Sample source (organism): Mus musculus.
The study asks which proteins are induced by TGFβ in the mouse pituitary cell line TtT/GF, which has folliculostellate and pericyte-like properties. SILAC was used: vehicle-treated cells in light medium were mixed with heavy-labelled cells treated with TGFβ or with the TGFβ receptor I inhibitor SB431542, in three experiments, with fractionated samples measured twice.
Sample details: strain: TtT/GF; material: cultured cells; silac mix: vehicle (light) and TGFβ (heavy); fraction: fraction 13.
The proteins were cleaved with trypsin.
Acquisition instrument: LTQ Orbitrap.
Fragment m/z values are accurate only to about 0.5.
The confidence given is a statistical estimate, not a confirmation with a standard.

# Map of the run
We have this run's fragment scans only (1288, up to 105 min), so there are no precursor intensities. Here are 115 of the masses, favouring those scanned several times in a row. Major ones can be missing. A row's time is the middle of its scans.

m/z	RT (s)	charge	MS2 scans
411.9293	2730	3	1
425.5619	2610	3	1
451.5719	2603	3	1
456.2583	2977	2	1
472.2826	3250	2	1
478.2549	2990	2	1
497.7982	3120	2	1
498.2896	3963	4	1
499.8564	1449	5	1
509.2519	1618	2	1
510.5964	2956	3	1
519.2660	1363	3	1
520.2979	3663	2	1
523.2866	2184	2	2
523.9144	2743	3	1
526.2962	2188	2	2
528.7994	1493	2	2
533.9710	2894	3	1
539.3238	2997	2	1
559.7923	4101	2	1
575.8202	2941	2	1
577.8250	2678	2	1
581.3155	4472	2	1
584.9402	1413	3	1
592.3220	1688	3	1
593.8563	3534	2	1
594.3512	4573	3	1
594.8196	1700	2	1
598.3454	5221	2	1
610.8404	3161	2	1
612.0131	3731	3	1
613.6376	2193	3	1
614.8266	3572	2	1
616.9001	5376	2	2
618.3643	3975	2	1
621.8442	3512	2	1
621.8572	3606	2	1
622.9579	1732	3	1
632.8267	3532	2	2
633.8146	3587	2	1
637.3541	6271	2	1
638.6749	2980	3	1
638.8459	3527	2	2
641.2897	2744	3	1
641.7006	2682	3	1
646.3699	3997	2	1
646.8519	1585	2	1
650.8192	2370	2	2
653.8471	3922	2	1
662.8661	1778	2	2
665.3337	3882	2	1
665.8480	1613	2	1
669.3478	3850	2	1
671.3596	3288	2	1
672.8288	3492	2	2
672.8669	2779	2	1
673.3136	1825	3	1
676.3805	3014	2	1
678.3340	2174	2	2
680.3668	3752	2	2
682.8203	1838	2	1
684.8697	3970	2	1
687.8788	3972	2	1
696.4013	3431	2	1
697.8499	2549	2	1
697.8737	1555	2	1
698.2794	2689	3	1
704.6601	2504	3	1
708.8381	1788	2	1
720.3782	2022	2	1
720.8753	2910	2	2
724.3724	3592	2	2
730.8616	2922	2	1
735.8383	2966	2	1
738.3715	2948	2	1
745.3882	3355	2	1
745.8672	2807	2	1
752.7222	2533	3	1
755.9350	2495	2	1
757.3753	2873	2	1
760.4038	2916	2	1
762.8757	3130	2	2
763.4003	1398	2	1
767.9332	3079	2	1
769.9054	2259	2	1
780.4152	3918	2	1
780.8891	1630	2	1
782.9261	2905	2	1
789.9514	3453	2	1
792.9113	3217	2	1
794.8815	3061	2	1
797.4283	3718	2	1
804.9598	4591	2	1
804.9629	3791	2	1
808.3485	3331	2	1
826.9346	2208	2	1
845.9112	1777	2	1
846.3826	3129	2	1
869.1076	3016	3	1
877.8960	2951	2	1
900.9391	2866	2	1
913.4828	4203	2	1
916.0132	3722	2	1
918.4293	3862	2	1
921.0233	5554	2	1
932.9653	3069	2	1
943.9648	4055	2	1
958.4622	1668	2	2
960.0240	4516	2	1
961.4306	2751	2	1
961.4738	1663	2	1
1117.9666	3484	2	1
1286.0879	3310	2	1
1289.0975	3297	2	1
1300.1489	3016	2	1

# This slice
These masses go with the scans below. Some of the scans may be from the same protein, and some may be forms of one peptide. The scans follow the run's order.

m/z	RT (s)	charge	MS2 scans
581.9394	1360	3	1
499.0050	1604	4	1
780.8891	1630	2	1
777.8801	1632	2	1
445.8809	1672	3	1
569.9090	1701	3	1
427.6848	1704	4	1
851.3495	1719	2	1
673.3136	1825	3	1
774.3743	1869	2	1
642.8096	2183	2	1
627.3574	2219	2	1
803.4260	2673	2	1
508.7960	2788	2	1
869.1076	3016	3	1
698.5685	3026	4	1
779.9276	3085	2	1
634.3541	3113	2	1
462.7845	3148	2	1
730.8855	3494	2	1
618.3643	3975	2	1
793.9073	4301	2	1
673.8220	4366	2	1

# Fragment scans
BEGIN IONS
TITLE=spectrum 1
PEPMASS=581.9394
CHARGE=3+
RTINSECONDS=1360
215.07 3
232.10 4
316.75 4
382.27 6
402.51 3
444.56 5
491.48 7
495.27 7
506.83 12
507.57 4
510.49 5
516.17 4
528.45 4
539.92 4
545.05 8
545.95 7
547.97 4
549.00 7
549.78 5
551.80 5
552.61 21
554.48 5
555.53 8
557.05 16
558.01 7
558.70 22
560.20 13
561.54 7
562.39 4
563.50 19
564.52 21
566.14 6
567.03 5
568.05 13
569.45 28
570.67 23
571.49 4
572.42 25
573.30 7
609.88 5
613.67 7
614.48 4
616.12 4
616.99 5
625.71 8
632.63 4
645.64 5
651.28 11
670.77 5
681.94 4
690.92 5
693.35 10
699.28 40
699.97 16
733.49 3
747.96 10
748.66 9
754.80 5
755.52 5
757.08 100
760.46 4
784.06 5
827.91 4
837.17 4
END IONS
Interpretation: AC[Carbamidomethyl]DGNVDHAATHISNR[Label:13C(6)]
Assignment confidence: strong, 90%
Source protein: NEDD8 ultimate buster 1 (Nub1, P54729)
Fragment ions:
382.27: y3
495.27: y4
733.49: y6
564.52: y10 2+
699.28: y13 2+
757.08: y14 2+
232.10: b2
557.05: b11 2+
625.71: b12 2+
747.96: y14-H2O 2+

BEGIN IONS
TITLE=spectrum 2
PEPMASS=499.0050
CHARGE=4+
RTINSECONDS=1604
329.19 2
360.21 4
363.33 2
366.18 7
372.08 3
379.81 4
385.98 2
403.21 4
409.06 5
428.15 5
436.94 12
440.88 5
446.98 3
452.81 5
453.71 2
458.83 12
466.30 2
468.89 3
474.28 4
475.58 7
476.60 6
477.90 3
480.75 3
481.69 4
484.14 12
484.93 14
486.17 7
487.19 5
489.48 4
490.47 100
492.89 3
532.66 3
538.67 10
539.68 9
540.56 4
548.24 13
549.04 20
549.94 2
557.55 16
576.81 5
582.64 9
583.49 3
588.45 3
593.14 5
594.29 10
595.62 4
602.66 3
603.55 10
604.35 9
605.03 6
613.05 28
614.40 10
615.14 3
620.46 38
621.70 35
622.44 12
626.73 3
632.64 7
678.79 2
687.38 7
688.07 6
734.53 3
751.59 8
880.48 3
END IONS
Interpretation: K[Label:13C(6)]LDQEMEQLNHHTTTR[Label:13C(6)]
Assignment confidence: very strong, 99%
Source protein: DNA repair protein RAD50 (Rad50, P70388)
Fragment ions:
436.94: y7 2+
557.55: y9 2+
363.33: b3
620.46: b5
751.59: b6
880.48: b7
613.05: y10-H2O 2+
603.55: y5-H2O or b5-NH3

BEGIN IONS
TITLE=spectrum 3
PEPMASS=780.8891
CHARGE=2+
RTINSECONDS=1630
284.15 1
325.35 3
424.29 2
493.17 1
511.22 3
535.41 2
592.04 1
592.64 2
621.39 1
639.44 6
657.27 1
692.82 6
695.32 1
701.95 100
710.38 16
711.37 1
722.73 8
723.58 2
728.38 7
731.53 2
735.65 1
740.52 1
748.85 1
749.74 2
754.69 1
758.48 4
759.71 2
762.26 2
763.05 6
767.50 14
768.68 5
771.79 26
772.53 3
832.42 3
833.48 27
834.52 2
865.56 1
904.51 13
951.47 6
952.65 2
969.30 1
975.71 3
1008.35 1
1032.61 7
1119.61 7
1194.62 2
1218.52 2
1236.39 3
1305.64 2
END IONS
Interpretation: GTPGESGAAGPSGPIGSR[Label:13C(6)]
Assignment confidence: very strong, 99%
Source protein: Collagen alpha-2(I) chain (Col1a2, Q01149)
Fragment ions:
325.35: y3
535.41: y5
833.48: y9
904.51: y10
975.71: y11
1032.61: y12
1119.61: y13
1305.64: y15
701.95: y16 2+
728.38: b9
758.48: y8-H2O
511.22: b6-H2O
639.44: b8-H2O
710.38: b9-H2O
767.50: b10-H2O
951.47: b12-H2O
1218.52: b15-H2O
771.79: parent-H2O 2+
711.37: b9-H2O isotope
768.68: b10-H2O isotope
834.52: y9 isotope
952.65: b12-H2O isotope

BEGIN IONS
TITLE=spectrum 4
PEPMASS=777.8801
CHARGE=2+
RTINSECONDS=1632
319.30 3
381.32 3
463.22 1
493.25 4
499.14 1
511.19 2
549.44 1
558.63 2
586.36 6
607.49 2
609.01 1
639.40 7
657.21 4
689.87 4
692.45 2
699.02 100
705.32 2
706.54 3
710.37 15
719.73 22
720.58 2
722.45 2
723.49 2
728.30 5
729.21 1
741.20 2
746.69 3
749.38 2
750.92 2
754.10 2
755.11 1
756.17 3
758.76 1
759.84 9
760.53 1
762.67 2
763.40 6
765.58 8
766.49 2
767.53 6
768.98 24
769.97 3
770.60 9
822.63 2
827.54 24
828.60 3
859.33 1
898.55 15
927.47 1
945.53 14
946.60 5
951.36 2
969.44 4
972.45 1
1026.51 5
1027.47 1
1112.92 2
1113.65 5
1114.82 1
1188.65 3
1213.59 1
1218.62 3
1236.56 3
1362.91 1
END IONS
Compared with scan 3, this peptide measures about 6.02 Da lighter. The peaks in common include that scan's b9. Shifted by that mass, divided by the ion's charge: scan 3's y3 to 319.30, y9 to 827.54, y10 to 898.55, y13 to 1113.65, y16 2+ to 699.02.
Interpretation: GTPGESGAAGPSGPIGSR
Assignment confidence: very strong, 99%
Source protein: Collagen alpha-2(I) chain (Col1a2, Q01149)
Fragment ions:
319.30: y3
770.60: y8
827.54: y9
898.55: y10
1113.65: y13
699.02: y16 2+
749.38: y17 2+
657.21: b8
728.30: b9
1236.56: b15
639.40: b8-H2O
710.37: b9-H2O
767.53: b10-H2O
1218.62: b15-H2O
768.98: parent-H2O 2+
729.21: b9 isotope
828.60: y9 isotope
1114.82: y13 isotope

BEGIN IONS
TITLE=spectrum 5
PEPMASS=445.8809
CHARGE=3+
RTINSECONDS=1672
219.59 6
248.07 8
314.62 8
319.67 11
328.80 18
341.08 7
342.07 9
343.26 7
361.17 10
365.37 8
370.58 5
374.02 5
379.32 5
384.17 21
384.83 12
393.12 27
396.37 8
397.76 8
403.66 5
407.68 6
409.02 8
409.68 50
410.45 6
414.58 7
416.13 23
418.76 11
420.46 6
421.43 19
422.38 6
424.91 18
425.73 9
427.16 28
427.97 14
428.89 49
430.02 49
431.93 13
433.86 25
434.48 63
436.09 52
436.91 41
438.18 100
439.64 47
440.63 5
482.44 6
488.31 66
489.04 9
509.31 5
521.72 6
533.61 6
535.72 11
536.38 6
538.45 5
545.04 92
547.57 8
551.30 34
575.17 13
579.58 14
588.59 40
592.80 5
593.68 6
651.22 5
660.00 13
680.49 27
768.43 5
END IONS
Interpretation: C[Carbamidomethyl]SLTGHELPC[Carbamidomethyl]R[Label:13C(6)]
Assignment confidence: very strong, 99%
Source protein: Surfeit locus protein 2 (Surf2, P09926)
Fragment ions:
341.08: y2
438.18: y3
551.30: y4
680.49: y5
409.68: y6 2+
488.31: y8 2+
545.04: y9 2+
588.59: y10 2+
248.07: b2
361.17: b3
328.80: b6 2+
393.12: b7 2+
319.67: b6-H2O 2+
384.17: b7-H2O 2+

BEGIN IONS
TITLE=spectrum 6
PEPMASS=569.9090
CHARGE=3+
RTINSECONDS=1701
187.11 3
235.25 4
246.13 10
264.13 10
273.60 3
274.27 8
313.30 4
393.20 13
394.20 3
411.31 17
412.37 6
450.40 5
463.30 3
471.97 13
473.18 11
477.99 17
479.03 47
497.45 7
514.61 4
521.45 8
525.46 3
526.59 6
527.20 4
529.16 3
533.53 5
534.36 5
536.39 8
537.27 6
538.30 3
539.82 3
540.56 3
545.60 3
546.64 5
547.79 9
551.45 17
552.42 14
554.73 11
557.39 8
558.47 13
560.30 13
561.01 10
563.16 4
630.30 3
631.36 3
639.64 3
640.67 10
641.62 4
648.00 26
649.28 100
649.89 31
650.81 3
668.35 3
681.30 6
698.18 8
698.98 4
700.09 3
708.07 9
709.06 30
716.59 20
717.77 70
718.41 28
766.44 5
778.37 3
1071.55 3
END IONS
Interpretation: SWHPEEFNC[Carbamidomethyl]AHC[Carbamidomethyl]K[Label:13C(6)]
Assignment confidence: very strong, 99%
Source protein: PDZ and LIM domain protein 5 (Pdlim5, Q8CI51)
Fragment ions:
313.30: y2
450.40: y3
521.45: y4
681.30: y5
471.97: y7 2+
1071.55: y8
536.39: y8 2+
649.28: y10 2+
717.77: y11 2+
479.03: y11 3+
274.27: b2
411.31: b3
766.44: b6
698.18: b11 2+
709.06: y11-H2O 2+
393.20: b3-H2O
246.13: a2
394.20: b3-H2O isotope
412.37: b3 isotope

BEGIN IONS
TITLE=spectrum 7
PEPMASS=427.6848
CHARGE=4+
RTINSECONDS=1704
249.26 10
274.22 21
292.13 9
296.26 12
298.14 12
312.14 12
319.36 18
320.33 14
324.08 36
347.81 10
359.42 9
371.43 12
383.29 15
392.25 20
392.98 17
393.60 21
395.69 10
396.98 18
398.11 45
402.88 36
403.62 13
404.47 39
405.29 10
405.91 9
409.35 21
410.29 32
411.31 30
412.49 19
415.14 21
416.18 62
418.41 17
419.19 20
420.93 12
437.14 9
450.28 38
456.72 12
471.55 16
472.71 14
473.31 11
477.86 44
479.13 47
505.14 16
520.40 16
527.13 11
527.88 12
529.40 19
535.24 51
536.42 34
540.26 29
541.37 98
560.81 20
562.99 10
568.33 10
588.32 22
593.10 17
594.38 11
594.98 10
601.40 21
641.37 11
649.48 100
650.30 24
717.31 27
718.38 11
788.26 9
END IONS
The same neutral mass as scan 6, in a different charge state and at about the same time. Recurring here: that scan's b2, y3, y10 2+ and y11 3+.
Interpretation: SWHPEEFNC[Carbamidomethyl]AHC[Carbamidomethyl]K[Label:13C(6)]
Assignment confidence: strong, 95%
Source protein: PDZ and LIM domain protein 5 (Pdlim5, Q8CI51)
Fragment ions:
450.28: y3
398.11: y6 2+
649.48: y10 2+
479.13: y11 3+
541.37: y12 3+
274.22: b2
319.36: b5 2+
594.38: b9 2+
383.29: a3

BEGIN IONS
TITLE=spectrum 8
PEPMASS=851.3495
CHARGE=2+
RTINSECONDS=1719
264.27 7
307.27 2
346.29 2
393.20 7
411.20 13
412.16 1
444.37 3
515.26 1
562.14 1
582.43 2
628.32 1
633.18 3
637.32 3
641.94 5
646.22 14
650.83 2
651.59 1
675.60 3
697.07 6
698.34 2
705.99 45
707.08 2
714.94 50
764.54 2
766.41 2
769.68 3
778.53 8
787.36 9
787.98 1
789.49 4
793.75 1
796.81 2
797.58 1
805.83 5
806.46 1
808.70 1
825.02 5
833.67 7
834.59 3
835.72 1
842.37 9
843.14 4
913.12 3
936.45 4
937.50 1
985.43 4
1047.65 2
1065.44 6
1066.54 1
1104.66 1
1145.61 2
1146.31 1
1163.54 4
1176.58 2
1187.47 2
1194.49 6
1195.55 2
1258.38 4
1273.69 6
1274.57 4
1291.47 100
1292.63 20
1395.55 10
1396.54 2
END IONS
Compared with scan 6, the neutral mass is about 6.02 Da lighter. Recurring here: that scan's b3. Shifted by that mass, divided by the ion's charge: that scan's y3 to 444.37, y4 to 515.26, y8 to 1065.44, y10 2+ to 646.22, y11 2+ to 714.94.
Interpretation: SWHPEEFNC[Carbamidomethyl]AHC[Carbamidomethyl]K
Assignment confidence: very strong, 99%
Source protein: PDZ and LIM domain protein 5 (Pdlim5, Q8CI51)
Fragment ions:
444.37: y3
515.26: y4
936.45: y7
1065.44: y8
1194.49: y9
1291.47: y10
646.22: y10 2+
714.94: y11 2+
411.20: b3
637.32: b5
1187.47: b9
1258.38: b10
1395.55: b11
778.53: b12 2+
705.99: y11-H2O 2+
393.20: b3-H2O
842.37: parent-H2O 2+
412.16: b3 isotope
937.50: y7 isotope
1066.54: y8 isotope
1195.55: y9 isotope
1292.63: y10 isotope
1396.54: b11 isotope

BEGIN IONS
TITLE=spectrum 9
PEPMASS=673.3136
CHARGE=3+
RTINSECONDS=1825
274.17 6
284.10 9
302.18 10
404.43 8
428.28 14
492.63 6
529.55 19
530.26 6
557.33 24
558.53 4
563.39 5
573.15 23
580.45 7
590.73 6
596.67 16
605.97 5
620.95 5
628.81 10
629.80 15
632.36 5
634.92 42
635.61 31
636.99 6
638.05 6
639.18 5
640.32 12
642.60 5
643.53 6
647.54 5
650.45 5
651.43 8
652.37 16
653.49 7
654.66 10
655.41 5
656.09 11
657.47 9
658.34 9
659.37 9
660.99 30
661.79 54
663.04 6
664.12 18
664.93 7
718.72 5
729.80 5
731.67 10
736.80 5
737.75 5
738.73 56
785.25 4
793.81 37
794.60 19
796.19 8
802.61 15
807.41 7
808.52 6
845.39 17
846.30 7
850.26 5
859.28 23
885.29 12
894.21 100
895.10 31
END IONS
Interpretation: DWIQHQNTSTHIESC[Carbamidomethyl]R[Label:13C(6)]
Assignment confidence: moderate, 70%
Also possible: another sequence or form (very weak, 30%)
Source protein: Zinc finger protein 638 (Znf638, Q61464), if the peptide is right
Fragment ions:
428.28: y3
557.33: y4
807.41: y6
605.97: y10 2+
738.73: y12 2+
802.61: y13 2+
859.28: y14 2+
573.15: y14 3+
302.18: b2
731.67: b12 2+
660.99: y11-H2O 2+
284.10: b2-H2O
274.17: a2
652.37: y5-H2O or a5
558.53: y4 isotope

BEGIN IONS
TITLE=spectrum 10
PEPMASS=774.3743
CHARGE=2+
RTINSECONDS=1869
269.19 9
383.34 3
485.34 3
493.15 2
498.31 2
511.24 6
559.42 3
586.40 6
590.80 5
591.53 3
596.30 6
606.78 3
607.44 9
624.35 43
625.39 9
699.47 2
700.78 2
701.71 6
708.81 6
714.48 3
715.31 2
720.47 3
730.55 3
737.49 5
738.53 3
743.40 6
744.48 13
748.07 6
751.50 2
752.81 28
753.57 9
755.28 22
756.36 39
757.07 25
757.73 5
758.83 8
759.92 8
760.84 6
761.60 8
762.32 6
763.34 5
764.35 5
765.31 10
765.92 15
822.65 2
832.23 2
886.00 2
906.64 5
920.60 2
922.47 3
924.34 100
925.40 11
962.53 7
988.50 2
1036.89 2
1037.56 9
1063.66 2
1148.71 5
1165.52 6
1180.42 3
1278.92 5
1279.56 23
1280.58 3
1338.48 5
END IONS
Interpretation: MHNQIPQITC[Carbamidomethyl]DGK[Label:13C(6)]
Assignment confidence: very strong, 99%
Source protein: ATP-dependent RNA helicase DDX1 (Ddx1, Q91VR5)
Fragment ions:
485.34: y4
586.40: y5
699.47: y6
924.34: y8
1037.56: y9
1279.56: y11
269.19: b2
511.24: b4
624.35: b5
962.53: b8
1063.66: b9
1338.48: b11
493.15: b4-H2O
607.44: b5-NH3
596.30: a5
765.31: parent-H2O 2+
625.39: b5 isotope
925.40: y8 isotope
1280.58: y11 isotope

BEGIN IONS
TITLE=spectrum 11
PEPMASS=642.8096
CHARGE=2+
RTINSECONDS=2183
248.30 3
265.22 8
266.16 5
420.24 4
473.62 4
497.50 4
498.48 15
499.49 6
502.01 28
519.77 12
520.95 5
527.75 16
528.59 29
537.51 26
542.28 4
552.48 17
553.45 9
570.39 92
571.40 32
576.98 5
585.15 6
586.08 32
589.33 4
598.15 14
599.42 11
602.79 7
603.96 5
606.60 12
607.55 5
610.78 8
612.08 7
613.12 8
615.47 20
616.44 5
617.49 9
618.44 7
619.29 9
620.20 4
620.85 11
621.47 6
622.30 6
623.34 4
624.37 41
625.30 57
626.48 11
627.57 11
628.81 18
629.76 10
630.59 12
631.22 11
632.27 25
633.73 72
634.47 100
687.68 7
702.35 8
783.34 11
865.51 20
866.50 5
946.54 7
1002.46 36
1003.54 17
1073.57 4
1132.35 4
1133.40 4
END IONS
Interpretation: NPAHYAEYWK[Label:13C(6)]
Assignment confidence: very strong, 99%
Source protein: Enoyl-CoA delta isomerase 1, mitochondrial (Eci1, P42125)
Fragment ions:
631.22: y4
702.35: y5
865.51: y6
1002.46: y7
1073.57: y8
537.51: y8 2+
586.08: y9 2+
420.24: b4
783.34: b7
946.54: b8
1132.35: b9
265.22: b3-H2O
502.01: y7 2+ or y3
633.73: parent-H2O 2+
866.50: y6 isotope
1003.54: y7 isotope

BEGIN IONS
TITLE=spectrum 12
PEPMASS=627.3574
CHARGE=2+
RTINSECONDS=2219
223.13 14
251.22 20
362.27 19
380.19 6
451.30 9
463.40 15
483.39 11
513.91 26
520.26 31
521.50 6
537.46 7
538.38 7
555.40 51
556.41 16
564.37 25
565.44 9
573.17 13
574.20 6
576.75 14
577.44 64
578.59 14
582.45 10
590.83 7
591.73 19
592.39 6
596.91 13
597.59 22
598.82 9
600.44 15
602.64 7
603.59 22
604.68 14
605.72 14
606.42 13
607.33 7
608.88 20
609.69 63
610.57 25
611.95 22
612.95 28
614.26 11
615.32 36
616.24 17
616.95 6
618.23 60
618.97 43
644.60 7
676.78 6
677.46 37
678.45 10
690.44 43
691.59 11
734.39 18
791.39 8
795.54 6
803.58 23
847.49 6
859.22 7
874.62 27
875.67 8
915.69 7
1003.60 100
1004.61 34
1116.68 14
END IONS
Interpretation: HIEALLGGPQGR[Label:13C(6)]
Assignment confidence: very strong, 99%
Source protein: Cysteine--tRNA ligase, cytoplasmic (Cars1, Q9ER72)
Fragment ions:
463.40: y4
520.26: y5
577.44: y6
690.44: y7
803.58: y8
874.62: y9
1003.60: y10
1116.68: y11
251.22: b2
380.19: b3
451.30: b4
564.37: b5
677.46: b6
734.39: b7
791.39: b8
537.46: b11 2+
362.27: b3-H2O
223.13: a2
618.23: parent-H2O 2+
565.44: b5 isotope
578.59: y6 isotope
678.45: b6 isotope
691.59: y7 isotope
875.67: y9 isotope
1004.61: y10 isotope

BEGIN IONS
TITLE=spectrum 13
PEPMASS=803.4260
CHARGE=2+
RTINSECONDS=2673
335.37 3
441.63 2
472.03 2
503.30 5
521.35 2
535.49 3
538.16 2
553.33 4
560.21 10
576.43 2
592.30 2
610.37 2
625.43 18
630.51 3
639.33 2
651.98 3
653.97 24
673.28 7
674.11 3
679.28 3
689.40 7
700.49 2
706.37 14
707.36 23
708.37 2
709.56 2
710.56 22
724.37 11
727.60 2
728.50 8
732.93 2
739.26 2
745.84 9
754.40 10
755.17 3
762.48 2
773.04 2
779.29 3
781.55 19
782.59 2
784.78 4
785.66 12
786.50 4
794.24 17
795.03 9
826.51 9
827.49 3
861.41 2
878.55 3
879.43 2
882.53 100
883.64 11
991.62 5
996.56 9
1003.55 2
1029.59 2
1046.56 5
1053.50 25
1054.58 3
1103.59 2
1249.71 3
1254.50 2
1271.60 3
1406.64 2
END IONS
Interpretation: GELGPVGNPGPAGPAGPR[Label:13C(6)]
Assignment confidence: very strong, 99%
Source protein: Collagen alpha-2(I) chain (Col1a2, Q01149)
Fragment ions:
335.37: y3
503.30: y5
560.21: y6
728.50: y8
882.53: y10
996.56: y11
1053.50: y12
1249.71: y14
625.43: y14 2+
653.97: y15 2+
710.56: y16 2+
553.33: b6
610.37: b7
724.37: b8
878.55: b10
1046.56: b12
1103.59: b13
1271.60: b15
592.30: b7-H2O
706.37: b8-H2O
707.36: b8-NH3
861.41: b10-NH3
1029.59: b12-NH3
794.24: parent-H2O 2+
708.37: b8-NH3 isotope
879.43: b10 isotope
883.64: y10 isotope
1054.58: y12 isotope

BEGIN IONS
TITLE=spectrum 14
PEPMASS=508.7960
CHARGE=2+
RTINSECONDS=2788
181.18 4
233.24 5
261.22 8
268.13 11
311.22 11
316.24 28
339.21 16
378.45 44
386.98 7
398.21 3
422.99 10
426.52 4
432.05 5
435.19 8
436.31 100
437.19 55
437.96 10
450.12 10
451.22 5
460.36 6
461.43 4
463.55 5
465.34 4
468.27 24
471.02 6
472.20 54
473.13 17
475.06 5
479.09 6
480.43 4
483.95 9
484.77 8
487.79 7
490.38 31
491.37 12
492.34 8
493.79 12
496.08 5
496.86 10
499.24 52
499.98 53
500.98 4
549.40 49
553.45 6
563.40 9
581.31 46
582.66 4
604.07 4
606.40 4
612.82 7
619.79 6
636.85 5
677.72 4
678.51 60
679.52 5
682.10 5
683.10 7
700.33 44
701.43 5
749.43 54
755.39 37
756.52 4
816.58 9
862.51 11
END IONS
Interpretation: GPLAELPSAR[Label:13C(6)]
Assignment confidence: very strong, 99%
Source protein: 182 kDa tankyrase-1-binding protein (Tnks1bp1, P58871)
Fragment ions:
181.18: y1
436.31: y4
549.40: y5
678.51: y6
749.43: y7
862.51: y8
480.43: y9 2+
268.13: b3
468.27: b5
581.31: b6
422.99: y8-H2O 2+
563.40: b6-H2O
311.22: a4
339.21: b4 or y3
499.98: parent-H2O 2+
679.52: y6 isotope

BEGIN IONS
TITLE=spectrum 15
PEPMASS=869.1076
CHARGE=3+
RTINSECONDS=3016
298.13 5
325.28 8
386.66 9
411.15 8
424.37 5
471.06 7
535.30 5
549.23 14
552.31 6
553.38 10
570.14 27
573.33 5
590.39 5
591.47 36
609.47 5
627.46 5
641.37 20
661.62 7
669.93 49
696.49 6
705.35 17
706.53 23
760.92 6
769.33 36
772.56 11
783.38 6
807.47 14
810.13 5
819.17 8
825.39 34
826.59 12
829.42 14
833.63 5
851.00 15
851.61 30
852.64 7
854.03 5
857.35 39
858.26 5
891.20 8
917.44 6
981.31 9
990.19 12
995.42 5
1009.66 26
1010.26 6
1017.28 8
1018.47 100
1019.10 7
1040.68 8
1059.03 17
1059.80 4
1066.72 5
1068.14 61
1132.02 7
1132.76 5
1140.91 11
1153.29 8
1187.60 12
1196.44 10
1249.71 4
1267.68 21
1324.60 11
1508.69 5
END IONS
Interpretation: GENGIVGPTGSVGAAGPSGPNGPPGPVGSR[Label:13C(6)]
Assignment confidence: very strong, 99%
Source protein: Collagen alpha-2(I) chain (Col1a2, Q01149)
Fragment ions:
325.28: y3
424.37: y4
772.56: y8
386.66: y8 2+
829.42: y9
1040.68: y11
549.23: y12 2+
641.37: y14 2+
669.93: y15 2+
705.35: y16 2+
769.33: y18 2+
819.17: y19 2+
891.20: y21 2+
990.19: y23 2+
1018.47: y24 2+
1068.14: y25 2+
1153.29: y27 2+
471.06: b5
570.14: b6
627.46: b7
825.39: b9
1196.44: b14
1267.68: b15
1324.60: b16
1508.69: b18
783.38: b19 2+
917.44: b22 2+
1140.91: b27 2+
1009.66: y24-H2O 2+
1059.03: y25-H2O 2+
552.31: b6-H2O
807.47: b9-H2O
1132.02: b27-H2O 2+
981.31: y23-H2O 2+ or y23-NH3 2+

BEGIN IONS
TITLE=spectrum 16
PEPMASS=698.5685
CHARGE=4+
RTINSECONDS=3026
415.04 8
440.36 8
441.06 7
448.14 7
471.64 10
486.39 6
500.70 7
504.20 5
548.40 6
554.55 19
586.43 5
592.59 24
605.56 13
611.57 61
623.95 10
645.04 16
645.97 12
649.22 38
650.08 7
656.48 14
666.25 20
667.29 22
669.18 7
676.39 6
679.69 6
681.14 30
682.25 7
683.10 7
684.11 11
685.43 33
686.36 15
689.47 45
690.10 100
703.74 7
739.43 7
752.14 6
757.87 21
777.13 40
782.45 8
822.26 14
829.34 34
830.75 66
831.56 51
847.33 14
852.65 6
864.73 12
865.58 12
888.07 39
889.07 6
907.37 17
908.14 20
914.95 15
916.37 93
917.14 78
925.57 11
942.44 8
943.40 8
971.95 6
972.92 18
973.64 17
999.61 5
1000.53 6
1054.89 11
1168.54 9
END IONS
Interpretation: QATYGYYLGNPAEFHDSSDHHTFK[Label:13C(6)]
Assignment confidence: very strong, 99%
Source protein: Reticulocalbin-1 (Rcn1, Q05186)
Fragment ions:
782.45: y13 2+
830.75: y14 2+
554.55: y14 3+
888.07: y15 2+
592.59: y15 3+
916.37: y16 2+
611.57: y16 3+
972.92: y17 2+
649.22: y17 3+
1054.89: y18 2+
757.87: y19 3+
777.13: y20 3+
684.11: b6
847.33: b7
504.20: b5-NH3
666.25: b6-H2O
667.29: b6-NH3
829.34: b7-H2O
942.44: b8-H2O
1000.53: b9-NH3

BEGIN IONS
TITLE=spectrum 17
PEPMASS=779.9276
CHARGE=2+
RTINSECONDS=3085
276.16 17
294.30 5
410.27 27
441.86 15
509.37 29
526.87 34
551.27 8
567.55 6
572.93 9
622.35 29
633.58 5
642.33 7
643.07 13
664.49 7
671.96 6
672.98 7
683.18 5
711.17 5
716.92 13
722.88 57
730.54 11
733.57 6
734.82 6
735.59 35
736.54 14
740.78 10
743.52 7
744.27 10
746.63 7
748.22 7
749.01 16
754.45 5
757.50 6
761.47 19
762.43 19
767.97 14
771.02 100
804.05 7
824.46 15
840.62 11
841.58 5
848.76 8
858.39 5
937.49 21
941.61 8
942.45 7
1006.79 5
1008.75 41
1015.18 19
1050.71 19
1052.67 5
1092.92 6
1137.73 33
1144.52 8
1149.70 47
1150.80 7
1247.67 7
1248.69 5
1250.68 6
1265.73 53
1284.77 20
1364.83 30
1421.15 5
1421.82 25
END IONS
Interpretation: HGVQEC[Carbamidomethyl]ILLVTQR[Label:13C(6)]
Assignment confidence: very strong, 99%
Source protein: Rho guanine nucleotide exchange factor 2 (Arhgef2, Q60875)
Fragment ions:
410.27: y3
509.37: y4
622.35: y5
735.59: y6
848.76: y7
1008.75: y8
1137.73: y9
1265.73: y10
633.58: y10 2+
1364.83: y11
1421.82: y12
294.30: b3
551.27: b5
824.46: b7
937.49: b8
1050.71: b9
1149.70: b10
1250.68: b11
1247.67: y10-H2O
276.16: b3-H2O
771.02: parent-H2O 2+
736.54: y6 isotope
1150.80: b10 isotope

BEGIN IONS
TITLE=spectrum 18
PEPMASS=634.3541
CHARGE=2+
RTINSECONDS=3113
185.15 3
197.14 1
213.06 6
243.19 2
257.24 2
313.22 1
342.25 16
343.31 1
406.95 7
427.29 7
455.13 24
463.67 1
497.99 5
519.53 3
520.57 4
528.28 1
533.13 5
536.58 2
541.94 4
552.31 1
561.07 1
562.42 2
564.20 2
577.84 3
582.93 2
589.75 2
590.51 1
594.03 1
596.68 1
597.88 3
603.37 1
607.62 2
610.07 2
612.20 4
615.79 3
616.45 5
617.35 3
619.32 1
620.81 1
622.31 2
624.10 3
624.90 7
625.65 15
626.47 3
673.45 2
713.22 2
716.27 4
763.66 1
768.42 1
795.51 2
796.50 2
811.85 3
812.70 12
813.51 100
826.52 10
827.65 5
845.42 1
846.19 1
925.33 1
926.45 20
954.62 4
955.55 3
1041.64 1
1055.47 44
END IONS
Interpretation: IVEIPFNSTNK[Label:13C(6)]
Assignment confidence: very strong, 99%
Source protein: Sodium/potassium-transporting ATPase subunit alpha-1 (Atp1a1, Q8VDN2)
Fragment ions:
716.27: y6
926.45: y8
1055.47: y9
577.84: y10 2+
213.06: b2
342.25: b3
185.15: a2
427.29: a4
455.13: y4 or b4
813.51: y7 or b7

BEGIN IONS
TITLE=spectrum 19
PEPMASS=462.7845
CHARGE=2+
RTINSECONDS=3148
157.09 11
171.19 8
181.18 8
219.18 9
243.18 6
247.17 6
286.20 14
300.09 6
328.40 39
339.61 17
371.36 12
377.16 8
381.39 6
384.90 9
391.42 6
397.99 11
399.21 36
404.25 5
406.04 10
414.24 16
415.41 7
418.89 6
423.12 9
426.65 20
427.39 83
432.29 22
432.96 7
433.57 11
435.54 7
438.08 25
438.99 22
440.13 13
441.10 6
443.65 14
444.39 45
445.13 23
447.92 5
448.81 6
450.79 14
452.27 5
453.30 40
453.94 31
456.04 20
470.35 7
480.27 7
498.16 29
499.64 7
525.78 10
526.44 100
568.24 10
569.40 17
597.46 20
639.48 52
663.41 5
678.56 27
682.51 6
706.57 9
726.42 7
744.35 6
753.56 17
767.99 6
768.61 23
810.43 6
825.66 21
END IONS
Interpretation: VGEIVVFR[Label:13C(6)]
Assignment confidence: very strong, 99%
Source protein: Signal peptidase complex catalytic subunit SEC11A (Sec11a, Q9R0P6)
Fragment ions:
181.18: y1
328.40: y2
427.39: y3
526.44: y4
639.48: y5
768.61: y6
384.90: y6 2+
825.66: y7
157.09: b2
286.20: b3
399.21: b4
597.46: b6
381.39: b4-H2O
480.27: b5-H2O
726.42: b7-H2O
371.36: a4
470.35: a5
453.30: parent-H2O 2+

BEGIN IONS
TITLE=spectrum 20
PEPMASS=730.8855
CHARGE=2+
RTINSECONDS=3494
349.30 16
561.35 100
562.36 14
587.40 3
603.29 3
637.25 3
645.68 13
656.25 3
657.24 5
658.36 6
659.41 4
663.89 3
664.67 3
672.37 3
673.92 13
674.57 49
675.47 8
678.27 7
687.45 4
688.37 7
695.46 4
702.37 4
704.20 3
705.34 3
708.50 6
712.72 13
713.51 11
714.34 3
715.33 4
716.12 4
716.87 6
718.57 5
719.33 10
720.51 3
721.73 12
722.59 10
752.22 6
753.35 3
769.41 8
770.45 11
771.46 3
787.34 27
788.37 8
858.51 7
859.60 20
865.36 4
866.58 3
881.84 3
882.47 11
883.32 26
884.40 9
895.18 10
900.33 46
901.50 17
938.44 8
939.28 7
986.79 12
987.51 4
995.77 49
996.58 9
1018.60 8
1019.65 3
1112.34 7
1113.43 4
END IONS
Interpretation: GLSNAC[Carbamidomethyl]ALLPDPAR[Label:13C(6)]
Assignment confidence: very strong, 99%
Source protein: Prosaposin (Psap, Q61207)
Fragment ions:
349.30: y3
561.35: y5
674.57: y6
858.51: y8
1018.60: y9
603.29: b6
900.33: b9
882.47: b9-H2O
883.32: b9-NH3
770.45: b8-NH3 or y7-NH3
787.34: b8 or y7
721.73: parent-H2O 2+
562.36: y5 isotope
675.47: y6 isotope
884.40: b9-NH3 isotope
901.50: b9 isotope
1019.65: y9 isotope

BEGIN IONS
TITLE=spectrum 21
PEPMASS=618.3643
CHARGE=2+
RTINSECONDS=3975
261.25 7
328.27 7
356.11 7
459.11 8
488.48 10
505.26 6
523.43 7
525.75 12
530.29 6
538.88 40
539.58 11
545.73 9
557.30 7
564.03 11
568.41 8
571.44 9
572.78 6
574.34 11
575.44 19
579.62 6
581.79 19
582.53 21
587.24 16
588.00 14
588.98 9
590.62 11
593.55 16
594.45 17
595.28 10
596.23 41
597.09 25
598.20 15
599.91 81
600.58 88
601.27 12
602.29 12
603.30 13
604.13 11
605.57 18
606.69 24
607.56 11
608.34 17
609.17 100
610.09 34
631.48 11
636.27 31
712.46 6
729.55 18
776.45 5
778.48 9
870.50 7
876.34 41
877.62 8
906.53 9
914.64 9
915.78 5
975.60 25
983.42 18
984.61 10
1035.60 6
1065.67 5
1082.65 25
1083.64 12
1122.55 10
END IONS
Interpretation: IFVFEPPPGVK[Label:13C(6)]
Assignment confidence: strong, 90%
Source protein: Cytoplasmic dynein 1 heavy chain 1 (Dync1h1, Q9JHU4)
Fragment ions:
600.58: y6
729.55: y7
876.34: y8
975.60: y9
488.48: y9 2+
1122.55: y10
261.25: b2
636.27: b5
712.46: y7-NH3
1065.67: b10-H2O
609.17: parent-H2O 2+

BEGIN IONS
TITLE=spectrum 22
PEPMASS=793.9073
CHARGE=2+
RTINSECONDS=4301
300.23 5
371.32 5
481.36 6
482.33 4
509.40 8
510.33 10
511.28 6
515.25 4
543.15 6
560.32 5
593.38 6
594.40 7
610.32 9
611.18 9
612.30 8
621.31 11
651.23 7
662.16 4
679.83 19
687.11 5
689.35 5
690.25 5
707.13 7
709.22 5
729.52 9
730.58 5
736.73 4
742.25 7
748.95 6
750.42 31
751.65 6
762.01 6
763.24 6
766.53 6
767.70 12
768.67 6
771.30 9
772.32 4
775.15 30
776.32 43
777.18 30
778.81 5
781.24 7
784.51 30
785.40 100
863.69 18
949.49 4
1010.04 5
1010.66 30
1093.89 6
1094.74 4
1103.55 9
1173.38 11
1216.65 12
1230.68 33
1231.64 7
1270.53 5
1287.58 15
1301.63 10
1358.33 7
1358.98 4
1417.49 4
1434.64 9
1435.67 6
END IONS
Interpretation: NNGAGYFLEHLAFK[Label:13C(6)]
Assignment confidence: very strong, 99%
Source protein: Cytochrome b-c1 complex subunit 1, mitochondrial (Uqcrc1, Q9CZ13)
Fragment ions:
300.23: y2
371.32: y3
621.31: y5
750.42: y6
863.69: y7
1010.66: y8
1173.38: y9
1230.68: y10
1301.63: y11
679.83: y12 2+
1103.55: b10
1216.65: b11
1287.58: b12
1434.64: b13
560.32: b6-NH3
707.13: b7-NH3
949.49: b9-NH3
1270.53: b12-NH3
784.51: parent-H2O 2+
1231.64: y10 isotope
1435.67: b13 isotope

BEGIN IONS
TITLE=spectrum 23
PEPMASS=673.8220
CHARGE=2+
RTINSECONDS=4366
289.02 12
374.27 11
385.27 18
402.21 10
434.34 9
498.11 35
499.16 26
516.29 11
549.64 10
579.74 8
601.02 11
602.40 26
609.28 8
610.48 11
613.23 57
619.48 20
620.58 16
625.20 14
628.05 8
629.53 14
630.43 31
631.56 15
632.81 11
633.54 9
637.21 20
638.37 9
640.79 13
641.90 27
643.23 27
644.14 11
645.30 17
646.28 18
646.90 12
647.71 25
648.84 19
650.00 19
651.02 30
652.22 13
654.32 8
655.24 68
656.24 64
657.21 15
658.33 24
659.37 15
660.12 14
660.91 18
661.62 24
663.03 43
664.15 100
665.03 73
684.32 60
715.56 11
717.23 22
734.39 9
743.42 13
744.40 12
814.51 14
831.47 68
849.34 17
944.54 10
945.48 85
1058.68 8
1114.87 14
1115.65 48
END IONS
Interpretation: AC[Carbamidomethyl]GLNFADLM[Oxidation]GR[Label:13C(6)]
Assignment confidence: very strong, 99%
Source protein: Synaptic vesicle membrane protein VAT-1 homolog (Vat1, Q62465)
Fragment ions:
385.27: y3
498.11: y4
613.23: y5
684.32: y6
831.47: y7
945.48: y8
1058.68: y9
1115.65: y10
289.02: b3
402.21: b4
516.29: b5
663.03: b6
734.39: b7
849.34: b8
645.30: b6-H2O
646.28: b6-NH3
717.23: b7-NH3
374.27: a4

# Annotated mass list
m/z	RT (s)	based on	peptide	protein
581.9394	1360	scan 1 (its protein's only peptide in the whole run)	AC[Carbamidomethyl]DGNVDHAATHISNR[Label:13C(6)]	Nub1 (rests on one peptide)
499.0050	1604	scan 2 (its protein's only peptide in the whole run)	K[Label:13C(6)]LDQEMEQLNHHTTTR[Label:13C(6)]	Rad50 (rests on one peptide)
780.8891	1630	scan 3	GTPGESGAAGPSGPIGSR[Label:13C(6)]	Col1a2
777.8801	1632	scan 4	GTPGESGAAGPSGPIGSR	Col1a2
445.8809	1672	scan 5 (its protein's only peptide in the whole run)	C[Carbamidomethyl]SLTGHELPC[Carbamidomethyl]R[Label:13C(6)]	Surf2 (rests on one peptide)
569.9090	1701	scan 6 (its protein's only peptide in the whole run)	SWHPEEFNC[Carbamidomethyl]AHC[Carbamidomethyl]K[Label:13C(6)]	Pdlim5 (rests on one peptide)
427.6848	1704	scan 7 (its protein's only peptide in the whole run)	SWHPEEFNC[Carbamidomethyl]AHC[Carbamidomethyl]K[Label:13C(6)]	Pdlim5 (rests on one peptide)
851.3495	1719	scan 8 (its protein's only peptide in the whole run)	SWHPEEFNC[Carbamidomethyl]AHC[Carbamidomethyl]K	Pdlim5 (rests on one peptide)
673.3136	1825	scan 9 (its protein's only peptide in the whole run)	DWIQHQNTSTHIESC[Carbamidomethyl]R[Label:13C(6)] (uncertain)	Znf638, if the peptide is right (rests on one peptide)
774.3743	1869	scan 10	MHNQIPQITC[Carbamidomethyl]DGK[Label:13C(6)]	Ddx1
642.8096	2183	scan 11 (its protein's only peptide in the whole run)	NPAHYAEYWK[Label:13C(6)]	Eci1 (rests on one peptide)
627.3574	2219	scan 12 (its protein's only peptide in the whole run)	HIEALLGGPQGR[Label:13C(6)]	Cars1 (rests on one peptide)
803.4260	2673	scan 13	GELGPVGNPGPAGPAGPR[Label:13C(6)]	Col1a2
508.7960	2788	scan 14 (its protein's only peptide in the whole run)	GPLAELPSAR[Label:13C(6)]	Tnks1bp1 (rests on one peptide)
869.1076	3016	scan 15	GENGIVGPTGSVGAAGPSGPNGPPGPVGSR[Label:13C(6)]	Col1a2
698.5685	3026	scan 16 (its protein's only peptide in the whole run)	QATYGYYLGNPAEFHDSSDHHTFK[Label:13C(6)]	Rcn1 (rests on one peptide)
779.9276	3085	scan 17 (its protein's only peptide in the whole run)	HGVQEC[Carbamidomethyl]ILLVTQR[Label:13C(6)]	Arhgef2 (rests on one peptide)
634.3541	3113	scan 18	IVEIPFNSTNK[Label:13C(6)]	Atp1a1
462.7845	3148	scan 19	VGEIVVFR[Label:13C(6)]	Sec11a
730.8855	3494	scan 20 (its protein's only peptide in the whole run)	GLSNAC[Carbamidomethyl]ALLPDPAR[Label:13C(6)]	Psap (rests on one peptide)
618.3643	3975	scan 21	IFVFEPPPGVK[Label:13C(6)]	Dync1h1
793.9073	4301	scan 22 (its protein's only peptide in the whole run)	NNGAGYFLEHLAFK[Label:13C(6)]	Uqcrc1 (rests on one peptide)
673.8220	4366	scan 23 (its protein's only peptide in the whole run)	AC[Carbamidomethyl]GLNFADLM[Oxidation]GR[Label:13C(6)]	Vat1 (rests on one peptide)

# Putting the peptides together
- Scans 3, 4, 13 and 15: 3 peptides of Collagen alpha-2(I) chain (Col1a2, Q01149). These scans cover residues 271-288, 598-615 and 754-783 of its 1372 residues.